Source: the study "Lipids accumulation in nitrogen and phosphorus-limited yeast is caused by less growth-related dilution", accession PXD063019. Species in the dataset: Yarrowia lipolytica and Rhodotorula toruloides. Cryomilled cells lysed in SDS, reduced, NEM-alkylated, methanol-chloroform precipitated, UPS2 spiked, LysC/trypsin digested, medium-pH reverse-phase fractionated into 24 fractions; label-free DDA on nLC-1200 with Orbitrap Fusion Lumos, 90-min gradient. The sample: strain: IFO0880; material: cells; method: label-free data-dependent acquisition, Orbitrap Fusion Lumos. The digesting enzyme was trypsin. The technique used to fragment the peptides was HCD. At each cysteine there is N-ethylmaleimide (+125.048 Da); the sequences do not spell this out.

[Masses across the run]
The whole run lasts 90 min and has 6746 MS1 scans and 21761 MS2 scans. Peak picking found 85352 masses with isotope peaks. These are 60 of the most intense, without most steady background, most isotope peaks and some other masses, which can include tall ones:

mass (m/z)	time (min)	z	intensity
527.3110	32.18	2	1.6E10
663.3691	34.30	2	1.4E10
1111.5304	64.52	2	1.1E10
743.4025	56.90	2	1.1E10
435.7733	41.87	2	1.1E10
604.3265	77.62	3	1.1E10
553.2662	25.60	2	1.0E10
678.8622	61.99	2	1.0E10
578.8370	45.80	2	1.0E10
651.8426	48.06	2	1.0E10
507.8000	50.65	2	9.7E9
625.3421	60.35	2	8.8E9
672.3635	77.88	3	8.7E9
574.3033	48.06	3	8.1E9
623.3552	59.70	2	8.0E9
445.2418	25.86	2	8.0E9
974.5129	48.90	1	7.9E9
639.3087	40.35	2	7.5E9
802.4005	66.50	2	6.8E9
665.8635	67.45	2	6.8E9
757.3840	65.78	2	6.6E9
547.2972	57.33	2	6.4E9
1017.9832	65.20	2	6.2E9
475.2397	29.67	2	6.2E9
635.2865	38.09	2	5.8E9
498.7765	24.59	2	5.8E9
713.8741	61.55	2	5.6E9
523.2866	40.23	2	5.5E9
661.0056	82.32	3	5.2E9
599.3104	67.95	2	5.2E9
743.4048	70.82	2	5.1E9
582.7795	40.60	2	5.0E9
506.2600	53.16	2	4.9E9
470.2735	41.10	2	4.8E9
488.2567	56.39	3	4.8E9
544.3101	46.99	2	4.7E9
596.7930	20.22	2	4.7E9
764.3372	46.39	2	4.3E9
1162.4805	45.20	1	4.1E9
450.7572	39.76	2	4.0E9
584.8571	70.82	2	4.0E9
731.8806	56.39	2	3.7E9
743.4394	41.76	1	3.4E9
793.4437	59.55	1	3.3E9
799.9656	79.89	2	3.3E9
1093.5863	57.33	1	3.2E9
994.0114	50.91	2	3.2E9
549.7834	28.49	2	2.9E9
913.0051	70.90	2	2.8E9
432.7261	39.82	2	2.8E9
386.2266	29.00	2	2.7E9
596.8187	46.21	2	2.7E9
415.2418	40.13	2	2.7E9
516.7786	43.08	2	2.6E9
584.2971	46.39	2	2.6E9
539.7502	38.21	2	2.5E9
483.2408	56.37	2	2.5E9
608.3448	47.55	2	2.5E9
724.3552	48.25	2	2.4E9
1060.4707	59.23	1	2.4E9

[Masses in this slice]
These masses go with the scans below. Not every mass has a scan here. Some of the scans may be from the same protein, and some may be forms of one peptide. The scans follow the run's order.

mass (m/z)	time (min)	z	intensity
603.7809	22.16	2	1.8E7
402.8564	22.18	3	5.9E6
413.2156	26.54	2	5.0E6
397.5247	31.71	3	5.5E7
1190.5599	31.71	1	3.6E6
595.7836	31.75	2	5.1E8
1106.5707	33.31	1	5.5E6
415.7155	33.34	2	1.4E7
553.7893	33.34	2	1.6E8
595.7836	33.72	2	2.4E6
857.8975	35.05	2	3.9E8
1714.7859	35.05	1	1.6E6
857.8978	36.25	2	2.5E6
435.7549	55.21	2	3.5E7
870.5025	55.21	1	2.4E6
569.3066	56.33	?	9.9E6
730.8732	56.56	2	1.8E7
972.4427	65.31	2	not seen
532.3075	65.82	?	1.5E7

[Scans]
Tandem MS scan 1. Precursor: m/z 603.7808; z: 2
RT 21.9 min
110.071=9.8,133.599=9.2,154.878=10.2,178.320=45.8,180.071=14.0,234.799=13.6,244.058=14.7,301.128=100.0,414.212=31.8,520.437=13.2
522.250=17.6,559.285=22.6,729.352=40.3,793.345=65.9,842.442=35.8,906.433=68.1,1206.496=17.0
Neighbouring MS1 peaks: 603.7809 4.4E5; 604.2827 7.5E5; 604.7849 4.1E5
Peaks accounted for: y_7 at 793.345, y_8 +I at 906.433, y_9²⁺ +H at 522.250, b_2 +YH at 301.128, b_3 +I at 414.212, y_7-CH4SO at 729.352, imm H at 110.071
ID: YHIAAEEM[Oxidation]AR 90%

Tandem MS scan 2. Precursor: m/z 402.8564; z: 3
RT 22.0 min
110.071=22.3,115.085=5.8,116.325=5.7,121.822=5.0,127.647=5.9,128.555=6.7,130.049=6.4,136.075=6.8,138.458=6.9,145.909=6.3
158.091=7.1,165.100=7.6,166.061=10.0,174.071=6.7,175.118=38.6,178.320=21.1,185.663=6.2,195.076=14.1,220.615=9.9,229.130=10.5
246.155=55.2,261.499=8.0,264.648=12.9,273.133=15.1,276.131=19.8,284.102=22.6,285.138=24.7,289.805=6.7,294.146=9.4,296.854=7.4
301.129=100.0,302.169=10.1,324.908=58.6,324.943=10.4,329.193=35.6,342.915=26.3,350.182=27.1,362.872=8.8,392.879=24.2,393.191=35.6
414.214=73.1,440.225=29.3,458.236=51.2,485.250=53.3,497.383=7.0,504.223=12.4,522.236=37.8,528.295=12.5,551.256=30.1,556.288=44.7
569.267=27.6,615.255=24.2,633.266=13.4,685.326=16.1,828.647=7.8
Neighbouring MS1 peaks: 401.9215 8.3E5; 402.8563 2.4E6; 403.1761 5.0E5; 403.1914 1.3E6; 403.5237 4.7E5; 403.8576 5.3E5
Peaks accounted for: y_1 +R at 175.118, y_2 +A at 246.155, y_3 +M[Oxidation] at 393.191, y_4 +E at 522.236, b_2 +YH at 301.129, b_3 +I at 414.214, b_4 +A at 485.250, b_5 +A at 556.288, b_6 +E at 685.326, y_1-NH3 at 158.091, y_2-NH3 at 229.130, y_3-CH4SO at 329.193, y_4-CH4SO at 458.236, y_4-H2O at 504.223, y_5-H2O at 633.266, a_2 at 273.133, a_5 at 528.295, imm H at 110.071, imm Y at 136.075
ID: YHIAAEEM[Oxidation]AR 99%

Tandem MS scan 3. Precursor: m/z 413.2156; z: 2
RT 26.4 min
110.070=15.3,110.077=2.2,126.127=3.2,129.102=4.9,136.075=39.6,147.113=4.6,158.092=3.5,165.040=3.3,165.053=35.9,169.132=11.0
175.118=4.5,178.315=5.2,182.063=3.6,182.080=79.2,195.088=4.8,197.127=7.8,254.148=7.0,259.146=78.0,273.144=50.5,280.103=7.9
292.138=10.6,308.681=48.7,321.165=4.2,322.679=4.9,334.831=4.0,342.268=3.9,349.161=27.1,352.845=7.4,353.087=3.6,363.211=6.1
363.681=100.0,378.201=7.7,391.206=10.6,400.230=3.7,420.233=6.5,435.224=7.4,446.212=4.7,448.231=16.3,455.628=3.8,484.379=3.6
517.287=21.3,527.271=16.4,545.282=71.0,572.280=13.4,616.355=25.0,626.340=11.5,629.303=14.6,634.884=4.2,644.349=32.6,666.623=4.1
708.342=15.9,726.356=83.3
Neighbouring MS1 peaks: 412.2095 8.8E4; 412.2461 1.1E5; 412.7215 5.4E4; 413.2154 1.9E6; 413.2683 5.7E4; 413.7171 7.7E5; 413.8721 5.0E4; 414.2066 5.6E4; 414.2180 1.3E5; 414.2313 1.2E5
Peaks accounted for: y_1 +Y at 182.080, y_3 +PV at 378.201, y_4 +G at 435.224, y_5 +H at 572.280, y_6 +G at 629.303, y_7 +P at 726.356, y_7²⁺ at 363.681, b_2 +VP at 197.127, b_3 +G at 254.148, b_4 +H at 391.206, b_5 +G at 448.231, b_6 +P at 545.282, b_6²⁺ at 273.144, b_7 +V at 644.349, b_7²⁺ at 322.679, b_6-H2O at 527.271, b_7-H2O at 626.340, a_2 at 169.132, a_4 at 363.211, a_5 at 420.233, a_6 at 517.287, a_7 at 616.355, int GH at 195.088, int PGH at 292.138, int PGHG at 349.161, int PGHGP at 446.212, imm H at 110.070, imm Y at 136.075
ID: VPGHGPVY 99%

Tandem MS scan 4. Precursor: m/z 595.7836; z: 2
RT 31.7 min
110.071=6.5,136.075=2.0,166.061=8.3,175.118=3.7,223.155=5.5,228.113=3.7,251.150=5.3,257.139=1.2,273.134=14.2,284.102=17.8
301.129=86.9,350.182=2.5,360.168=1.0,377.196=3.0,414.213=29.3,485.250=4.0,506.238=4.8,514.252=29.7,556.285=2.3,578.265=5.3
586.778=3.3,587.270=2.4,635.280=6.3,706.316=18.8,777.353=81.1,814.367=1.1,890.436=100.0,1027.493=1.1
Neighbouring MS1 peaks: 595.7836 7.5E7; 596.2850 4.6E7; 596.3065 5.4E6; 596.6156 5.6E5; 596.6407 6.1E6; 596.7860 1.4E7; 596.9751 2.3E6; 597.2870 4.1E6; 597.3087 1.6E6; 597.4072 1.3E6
Against scan 1, the neutral mass is about 15.99 Da lighter. Recurring here: that scan's b_2 and b_3. Moved by the same mass, divided by the ion's charge: scan 1's y_7 to 777.353, y_8 to 890.436, y_9²⁺ to 514.252.
Peaks accounted for: y_1 +R at 175.118, y_3 +MA at 377.196, y_4 +E at 506.238, y_5 +E at 635.280, y_6 +A at 706.316, y_7 +A at 777.353, y_8 +I at 890.436, y_9 +H at 1027.493, y_9²⁺ at 514.252, b_2 +YH at 301.129, b_3 +I at 414.213, b_4 +A at 485.250, b_5 +A at 556.285, b_7 +EE at 814.367, y_3-NH3 at 360.168, a_2 at 273.134, precursor-H2O²⁺ at 586.778, precursor-NH3²⁺ at 587.270, int HI-CO at 223.155, int HI at 251.150, imm H at 110.071, imm Y at 136.075
ID: YHIAAEEMAR 99%

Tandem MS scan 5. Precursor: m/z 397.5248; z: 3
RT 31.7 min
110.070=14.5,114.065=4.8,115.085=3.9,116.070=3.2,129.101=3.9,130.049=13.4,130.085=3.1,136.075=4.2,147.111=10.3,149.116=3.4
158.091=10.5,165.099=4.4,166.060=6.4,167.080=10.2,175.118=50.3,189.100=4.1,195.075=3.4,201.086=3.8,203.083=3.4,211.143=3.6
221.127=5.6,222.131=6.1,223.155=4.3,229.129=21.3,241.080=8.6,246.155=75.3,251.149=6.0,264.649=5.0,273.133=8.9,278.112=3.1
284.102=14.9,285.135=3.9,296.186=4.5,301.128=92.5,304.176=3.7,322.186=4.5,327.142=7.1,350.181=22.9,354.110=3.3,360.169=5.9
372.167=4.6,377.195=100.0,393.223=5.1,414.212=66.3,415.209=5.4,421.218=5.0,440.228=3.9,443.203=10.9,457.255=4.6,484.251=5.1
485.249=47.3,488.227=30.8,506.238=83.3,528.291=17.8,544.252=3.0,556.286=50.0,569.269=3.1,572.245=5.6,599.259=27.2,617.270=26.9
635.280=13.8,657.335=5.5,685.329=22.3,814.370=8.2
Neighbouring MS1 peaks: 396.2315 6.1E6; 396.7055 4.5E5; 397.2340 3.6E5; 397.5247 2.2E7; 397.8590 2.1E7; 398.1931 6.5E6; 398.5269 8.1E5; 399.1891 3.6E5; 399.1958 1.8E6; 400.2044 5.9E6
The same neutral mass as scan 4, at another charge and at about the same time. Recurring here: that scan's b_3, b_4, b_5, b_7, y_1, y_3, y_4 and y_5.
Peaks accounted for: y_1 +R at 175.118, y_2 +A at 246.155, y_3 +M at 377.195, y_3²⁺ at 189.100, y_4 +E at 506.238, y_5 +E at 635.280, b_2 +YH at 301.128, b_3 +I at 414.212, b_4 +A at 485.249, b_5 +A at 556.286, b_6 +E at 685.329, b_7 +E at 814.370, y_1-NH3 at 158.091, y_2-NH3 at 229.129, y_3-NH3 at 360.169, y_4-H2O at 488.227, y_5-H2O at 617.270, a_2 at 273.133, a_4 at 457.255, a_5 at 528.291, a_6 at 657.335, int AE at 201.086, int MA at 203.083, int HI-CO at 223.155, int HI at 251.149, int HIA at 322.186, int HIAA at 393.223, imm H at 110.070, imm Y at 136.075
ID: YHIAAEEMAR 99%

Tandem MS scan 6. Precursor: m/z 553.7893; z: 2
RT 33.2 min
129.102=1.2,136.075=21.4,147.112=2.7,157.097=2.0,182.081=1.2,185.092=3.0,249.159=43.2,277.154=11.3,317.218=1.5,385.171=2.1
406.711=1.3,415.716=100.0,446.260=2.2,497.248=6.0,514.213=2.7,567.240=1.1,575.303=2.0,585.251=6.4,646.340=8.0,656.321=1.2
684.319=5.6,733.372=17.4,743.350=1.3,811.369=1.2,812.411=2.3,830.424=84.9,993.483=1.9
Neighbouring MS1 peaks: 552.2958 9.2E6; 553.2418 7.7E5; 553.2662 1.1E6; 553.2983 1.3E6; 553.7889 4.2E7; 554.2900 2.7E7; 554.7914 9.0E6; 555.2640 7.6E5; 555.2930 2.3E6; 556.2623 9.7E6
Peaks accounted for: y_1 +K at 147.112, y_3 +AV at 317.218, y_4 +E at 446.260, y_5 +E at 575.303, y_6 +A at 646.340, y_7 +S at 733.372, y_8 +P at 830.424, y_8²⁺ at 415.716, y_9 +Y at 993.483, y_9²⁺ at 497.248, b_2 +IY at 277.154, y_1-H2O at 129.102, y_8-H2O at 812.411, y_8-H2O²⁺ at 406.711, a_2 at 249.159, int PS-CO at 157.097, int PS at 185.092, int PSAE at 385.171, int PSAEE at 514.213, int PSAEEA at 585.251, imm Y at 136.075
ID: IYPSAEEAVK 99%

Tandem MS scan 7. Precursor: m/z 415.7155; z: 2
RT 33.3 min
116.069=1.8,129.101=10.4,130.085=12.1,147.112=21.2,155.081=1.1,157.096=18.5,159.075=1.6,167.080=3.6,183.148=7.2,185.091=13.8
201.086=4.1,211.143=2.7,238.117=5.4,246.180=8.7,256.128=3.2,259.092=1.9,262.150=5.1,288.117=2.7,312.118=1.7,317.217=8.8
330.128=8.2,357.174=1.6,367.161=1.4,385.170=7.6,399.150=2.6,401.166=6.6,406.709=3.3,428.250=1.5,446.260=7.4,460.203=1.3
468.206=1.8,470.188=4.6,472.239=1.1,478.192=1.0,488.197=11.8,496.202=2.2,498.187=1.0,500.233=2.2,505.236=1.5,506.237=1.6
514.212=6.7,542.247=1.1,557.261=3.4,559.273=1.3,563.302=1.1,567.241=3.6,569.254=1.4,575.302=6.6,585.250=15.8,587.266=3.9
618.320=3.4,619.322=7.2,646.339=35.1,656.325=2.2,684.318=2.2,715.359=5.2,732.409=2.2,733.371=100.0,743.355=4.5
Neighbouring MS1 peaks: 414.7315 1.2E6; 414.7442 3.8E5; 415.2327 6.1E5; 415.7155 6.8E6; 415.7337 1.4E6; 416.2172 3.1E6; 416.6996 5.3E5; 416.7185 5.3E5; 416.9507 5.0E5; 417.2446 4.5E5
Against scan 6, this peptide measures about 276.15 Da lighter. The two peak together, so the shorter may have broken off the longer in the ion source. The peaks in common include that scan's y_1, y_3, y_4, y_5, y_6 and y_7.
Peaks accounted for: y_1 +K at 147.112, y_2 +V at 246.180, y_3 +A at 317.217, y_4 +E at 446.260, y_5 +E at 575.302, y_6 +A at 646.339, y_7 +S at 733.371, b_2 +PS at 185.091, b_3 +A at 256.128, b_4 +E at 385.170, b_5 +E at 514.212, b_6 +A at 585.250, b_7 +V at 684.318, y_1-H2O at 129.101, y_1-NH3 at 130.085, y_4-H2O at 428.250, y_7-H2O at 715.359, b_2-H2O at 167.080, b_3-H2O at 238.117, b_4-H2O at 367.161, b_5-H2O at 496.202, b_6-H2O at 567.241, a_2 at 157.096, a_4 at 357.174, a_7 at 656.325, precursor-H2O²⁺ at 406.709, int SA at 159.075, int AE at 201.086, int EE at 259.092, int SAE at 288.117, int AEE-H2O at 312.118, int AEE at 330.128, int AEEA at 401.166
ID: PSAEEAVK 99%

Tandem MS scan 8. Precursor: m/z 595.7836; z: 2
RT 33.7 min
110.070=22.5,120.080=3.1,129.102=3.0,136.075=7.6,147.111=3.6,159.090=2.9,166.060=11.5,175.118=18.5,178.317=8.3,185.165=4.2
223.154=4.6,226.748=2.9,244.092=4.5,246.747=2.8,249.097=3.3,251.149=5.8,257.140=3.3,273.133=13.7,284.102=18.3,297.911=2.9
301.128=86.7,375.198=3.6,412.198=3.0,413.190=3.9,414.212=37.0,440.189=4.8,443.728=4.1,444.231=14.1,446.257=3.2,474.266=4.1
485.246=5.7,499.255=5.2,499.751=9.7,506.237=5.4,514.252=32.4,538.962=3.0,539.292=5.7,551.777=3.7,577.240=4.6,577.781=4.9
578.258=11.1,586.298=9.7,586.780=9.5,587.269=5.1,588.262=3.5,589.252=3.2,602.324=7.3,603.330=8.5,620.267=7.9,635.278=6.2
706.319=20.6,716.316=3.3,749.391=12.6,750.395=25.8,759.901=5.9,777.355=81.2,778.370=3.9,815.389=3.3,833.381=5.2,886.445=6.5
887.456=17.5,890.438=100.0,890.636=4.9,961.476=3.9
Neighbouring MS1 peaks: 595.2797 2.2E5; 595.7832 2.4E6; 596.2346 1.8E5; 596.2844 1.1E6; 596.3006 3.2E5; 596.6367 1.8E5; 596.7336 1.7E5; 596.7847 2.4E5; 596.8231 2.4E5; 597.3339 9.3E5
Same precursor as scan 4, but 2 min later. Shared peaks include scan 4's b_4, y_1, y_4, y_5, y_6, y_7, y_8 and y_9²⁺.
Peaks accounted for: y_1 +R at 175.118, y_4 +EMA at 506.237, y_5 +E at 635.278, y_6 +A at 706.319, y_7 +A at 777.355, y_8 +I at 890.438, y_9²⁺ +H at 514.252, b_2 +YH at 301.128, b_3 +I at 414.212, b_4 +A at 485.246, a_2 at 273.133, precursor-H2O²⁺ at 586.780, precursor-NH3²⁺ at 587.269, int HI-CO at 223.154, int HI at 251.149, imm H at 110.070, imm Y at 136.075
ID: YHIAAEEMAR 99%

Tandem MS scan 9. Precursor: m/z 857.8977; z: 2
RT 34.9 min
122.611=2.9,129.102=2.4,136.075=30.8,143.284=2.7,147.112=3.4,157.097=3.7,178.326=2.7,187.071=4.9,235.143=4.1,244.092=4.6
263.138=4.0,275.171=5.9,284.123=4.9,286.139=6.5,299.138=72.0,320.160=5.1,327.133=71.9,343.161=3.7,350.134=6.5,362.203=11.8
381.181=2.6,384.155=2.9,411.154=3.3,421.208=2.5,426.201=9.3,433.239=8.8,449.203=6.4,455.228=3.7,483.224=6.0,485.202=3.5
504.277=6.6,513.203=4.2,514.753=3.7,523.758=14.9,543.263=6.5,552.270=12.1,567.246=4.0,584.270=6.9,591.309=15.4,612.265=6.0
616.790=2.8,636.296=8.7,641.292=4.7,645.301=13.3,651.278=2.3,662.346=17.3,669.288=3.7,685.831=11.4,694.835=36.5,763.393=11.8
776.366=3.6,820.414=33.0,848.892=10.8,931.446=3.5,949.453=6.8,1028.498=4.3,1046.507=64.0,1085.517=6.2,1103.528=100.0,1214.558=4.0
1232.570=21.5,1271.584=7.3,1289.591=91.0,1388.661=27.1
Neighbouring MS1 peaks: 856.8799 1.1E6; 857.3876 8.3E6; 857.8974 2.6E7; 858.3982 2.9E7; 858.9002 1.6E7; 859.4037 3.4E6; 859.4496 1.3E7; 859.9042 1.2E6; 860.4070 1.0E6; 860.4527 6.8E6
Peaks accounted for: y_1 +K at 147.112, y_3 +GA at 275.171, y_4 +S at 362.203, y_5 +A at 433.239, y_6 +A at 504.277, y_7 +S at 591.309, y_8 +A at 662.346, y_9 +T at 763.393, y_10 +G at 820.414, y_11 +E at 949.453, y_12 +P at 1046.507, y_12²⁺ at 523.758, y_13 +G at 1103.528, y_13²⁺ at 552.270, y_14 +E at 1232.570, y_14²⁺ at 616.790, y_15 +G at 1289.591, y_15²⁺ at 645.301, y_16 +V at 1388.661, y_16²⁺ at 694.835, y_17²⁺ +Y at 776.366, b_2 +YY at 327.133, b_3 +V at 426.201, b_4 +G at 483.224, b_5 +E at 612.265, b_6 +G at 669.288, y_1-H2O at 129.102, y_11-H2O at 931.446, y_12-H2O at 1028.498, y_12-H2O²⁺ at 514.753, y_13-H2O at 1085.517, y_13-H2O²⁺ at 543.263, y_14-H2O at 1214.558, y_15-H2O at 1271.584, y_15-H2O²⁺ at 636.296, y_16-H2O²⁺ at 685.831, b_6-H2O at 651.278, a_2 at 299.138, a_4 at 455.228, a_5 at 584.270, a_6 at 641.292, precursor-H2O²⁺ at 848.892, int VG at 157.097, int GE at 187.071, int YV-CO at 235.143, int GEG at 244.092, int YV at 263.138, int EGP at 284.123, int VGE at 286.139, int YVG at 320.160, int VGEG at 343.161, int YVGE at 449.203, imm Y at 136.075
ID: YYVGEGPEGTASAASGAK 99%

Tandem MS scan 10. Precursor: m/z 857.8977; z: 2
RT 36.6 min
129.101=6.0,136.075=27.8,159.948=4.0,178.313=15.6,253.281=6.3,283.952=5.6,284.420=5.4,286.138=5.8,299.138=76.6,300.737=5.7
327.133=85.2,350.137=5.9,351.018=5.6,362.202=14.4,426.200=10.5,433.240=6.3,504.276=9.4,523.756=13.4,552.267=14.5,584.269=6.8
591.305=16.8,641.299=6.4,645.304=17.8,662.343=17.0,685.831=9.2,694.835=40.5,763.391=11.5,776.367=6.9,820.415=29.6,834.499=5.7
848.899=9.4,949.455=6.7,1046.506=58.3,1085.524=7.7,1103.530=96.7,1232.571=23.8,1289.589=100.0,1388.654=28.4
The same precursor as scan 9, but 2 min later. Shared peaks include that scan's y_13, y_13²⁺, y_14, y_15, y_15²⁺, y_16, y_16²⁺ and y_17²⁺.
Peaks accounted for: y_4 at 362.202, y_5 +A at 433.240, y_6 +A at 504.276, y_7 +S at 591.305, y_8 +A at 662.343, y_9 +T at 763.391, y_10 +G at 820.415, y_11 +E at 949.455, y_12 +P at 1046.506, y_12²⁺ at 523.756, y_13 +G at 1103.530, y_13²⁺ at 552.267, y_14 +E at 1232.571, y_15 +G at 1289.589, y_15²⁺ at 645.304, y_16 +V at 1388.654, y_16²⁺ at 694.835, y_17²⁺ +Y at 776.367, b_2 +YY at 327.133, b_3 +V at 426.200, y_1-H2O at 129.101, y_13-H2O at 1085.524, y_16-H2O²⁺ at 685.831, a_2 at 299.138, precursor-H2O²⁺ at 848.899, int VGE at 286.138, imm Y at 136.075
ID: YYVGEGPEGTASAASGAK 99%

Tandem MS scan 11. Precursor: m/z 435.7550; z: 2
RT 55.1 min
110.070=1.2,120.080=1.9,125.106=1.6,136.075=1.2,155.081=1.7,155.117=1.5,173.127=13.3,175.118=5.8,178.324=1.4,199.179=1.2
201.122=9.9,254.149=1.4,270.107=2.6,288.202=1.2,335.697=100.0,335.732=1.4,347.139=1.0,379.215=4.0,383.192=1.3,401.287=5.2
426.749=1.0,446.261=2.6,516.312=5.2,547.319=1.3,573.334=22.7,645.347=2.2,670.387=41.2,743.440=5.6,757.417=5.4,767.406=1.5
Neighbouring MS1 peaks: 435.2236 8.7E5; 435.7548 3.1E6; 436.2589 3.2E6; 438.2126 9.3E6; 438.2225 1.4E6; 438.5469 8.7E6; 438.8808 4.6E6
Peaks accounted for: y_1 +R at 175.118, y_2 +I at 288.202, y_3 +L at 401.287, y_4 +D at 516.312, y_5 +G at 573.334, y_6 +P at 670.387, y_6²⁺ at 335.697, y_7 +S at 757.417, y_7²⁺ at 379.215, b_2 +LS at 201.122, a_2 at 173.127, precursor-H2O²⁺ at 426.749, int PG at 155.081, int PGD at 270.107, int PGDL at 383.192
ID: LSPGDLIR 99%

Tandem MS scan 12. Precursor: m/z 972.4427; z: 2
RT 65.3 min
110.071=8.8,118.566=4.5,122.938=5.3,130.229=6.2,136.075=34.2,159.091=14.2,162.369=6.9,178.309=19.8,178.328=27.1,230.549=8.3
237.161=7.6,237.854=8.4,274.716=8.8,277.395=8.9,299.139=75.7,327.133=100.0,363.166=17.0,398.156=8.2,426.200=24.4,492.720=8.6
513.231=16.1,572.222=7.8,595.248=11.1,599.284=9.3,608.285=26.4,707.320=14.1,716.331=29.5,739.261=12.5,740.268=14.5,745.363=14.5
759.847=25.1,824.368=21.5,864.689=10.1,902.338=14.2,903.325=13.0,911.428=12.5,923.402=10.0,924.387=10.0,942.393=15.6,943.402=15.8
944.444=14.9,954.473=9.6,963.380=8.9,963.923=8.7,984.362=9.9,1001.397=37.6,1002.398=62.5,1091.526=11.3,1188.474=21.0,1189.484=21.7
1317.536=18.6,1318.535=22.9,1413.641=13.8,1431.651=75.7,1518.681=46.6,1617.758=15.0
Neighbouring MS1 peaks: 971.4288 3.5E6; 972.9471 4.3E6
Peaks accounted for: y_3 +YES at 398.156, y_5 +PL at 608.285, y_8 +AQH at 944.444, y_9 +F at 1091.526, y_12 +PDQ at 1431.651, y_12²⁺ at 716.331, y_13 +S at 1518.681, y_13²⁺ at 759.847, y_14 +V at 1617.758, b_2 +YY at 327.133, b_3 +V at 426.200, b_4 +S at 513.231, y_12-H2O at 1413.641, y_12-H2O²⁺ at 707.320, a_2 at 299.139, precursor-NH3²⁺ at 963.923, imm H at 110.071, imm Y at 136.075
ID: YYVSPDQFAQHPLYES 99%

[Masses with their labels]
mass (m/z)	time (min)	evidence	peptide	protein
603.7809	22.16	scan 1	YHIAAEEM[Oxidation]AR	Enoyl reductase (ER) domain-containing protein (A0A2T0AD63)
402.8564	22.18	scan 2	YHIAAEEM[Oxidation]AR	Enoyl reductase (ER) domain-containing protein (A0A2T0AD63)
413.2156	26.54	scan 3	VPGHGPVY	J domain-containing protein (A0A2T0AEZ5)
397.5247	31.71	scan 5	YHIAAEEMAR	Enoyl reductase (ER) domain-containing protein (A0A2T0AD63)
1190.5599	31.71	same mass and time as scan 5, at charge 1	YHIAAEEMAR	Enoyl reductase (ER) domain-containing protein (A0A2T0AD63)
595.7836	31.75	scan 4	YHIAAEEMAR	Enoyl reductase (ER) domain-containing protein (A0A2T0AD63)
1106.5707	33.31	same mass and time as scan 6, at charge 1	IYPSAEEAVK	Succinyl-CoA:3-ketoacid-coenzyme A transferase (A0A061B1Q2)
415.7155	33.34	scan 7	PSAEEAVK	Succinyl-CoA:3-ketoacid-coenzyme A transferase (A0A061B1Q2)
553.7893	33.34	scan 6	IYPSAEEAVK	Succinyl-CoA:3-ketoacid-coenzyme A transferase (A0A061B1Q2)
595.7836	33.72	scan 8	YHIAAEEMAR	Enoyl reductase (ER) domain-containing protein (A0A2T0AD63)
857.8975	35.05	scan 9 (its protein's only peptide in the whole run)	YYVGEGPEGTASAASGAK	RHTO0S02e04566g1_1 (A0A061AGE6) (rests on one peptide)
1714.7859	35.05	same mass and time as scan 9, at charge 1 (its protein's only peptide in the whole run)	YYVGEGPEGTASAASGAK	RHTO0S02e04566g1_1 (A0A061AGE6) (rests on one peptide)
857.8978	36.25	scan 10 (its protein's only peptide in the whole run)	YYVGEGPEGTASAASGAK	RHTO0S02e04566g1_1 (A0A061AGE6) (rests on one peptide)
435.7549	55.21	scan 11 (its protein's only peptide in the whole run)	LSPGDLIR	BY PROTMAP: gi|472581502|gb|EMS19236.1| peptidyl-prolyl cis-trans isomerase-like 2 [Rhodosporidium toruloides NP11] gi|647397046|emb|CDR39813.1| RHTO0S04e10000g1_1 [Rhodosporidium toruloides] (A0A0K3CBM7) (rests on one peptide)
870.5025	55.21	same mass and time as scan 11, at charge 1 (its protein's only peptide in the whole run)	LSPGDLIR	BY PROTMAP: gi|472581502|gb|EMS19236.1| peptidyl-prolyl cis-trans isomerase-like 2 [Rhodosporidium toruloides NP11] gi|647397046|emb|CDR39813.1| RHTO0S04e10000g1_1 [Rhodosporidium toruloides] (A0A0K3CBM7) (rests on one peptide)
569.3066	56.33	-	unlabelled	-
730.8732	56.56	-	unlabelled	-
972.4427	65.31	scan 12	YYVSPDQFAQHPLYES	J domain-containing protein (A0A2T0AEZ5)
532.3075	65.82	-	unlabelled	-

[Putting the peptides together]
- Scans 3 and 12: 2 peptides of J domain-containing protein (AAT19DRAFT_11981, A0A2T0AEZ5). These scans cover residues 350-365 and 491-498 of its 498 residues.
- Scans 6 and 7: 2 peptides of Succinyl-CoA:3-ketoacid-coenzyme A transferase (RHTO0S_06e02872g, A0A061B1Q2). These scans cover residues 35-44 of its 519 residues.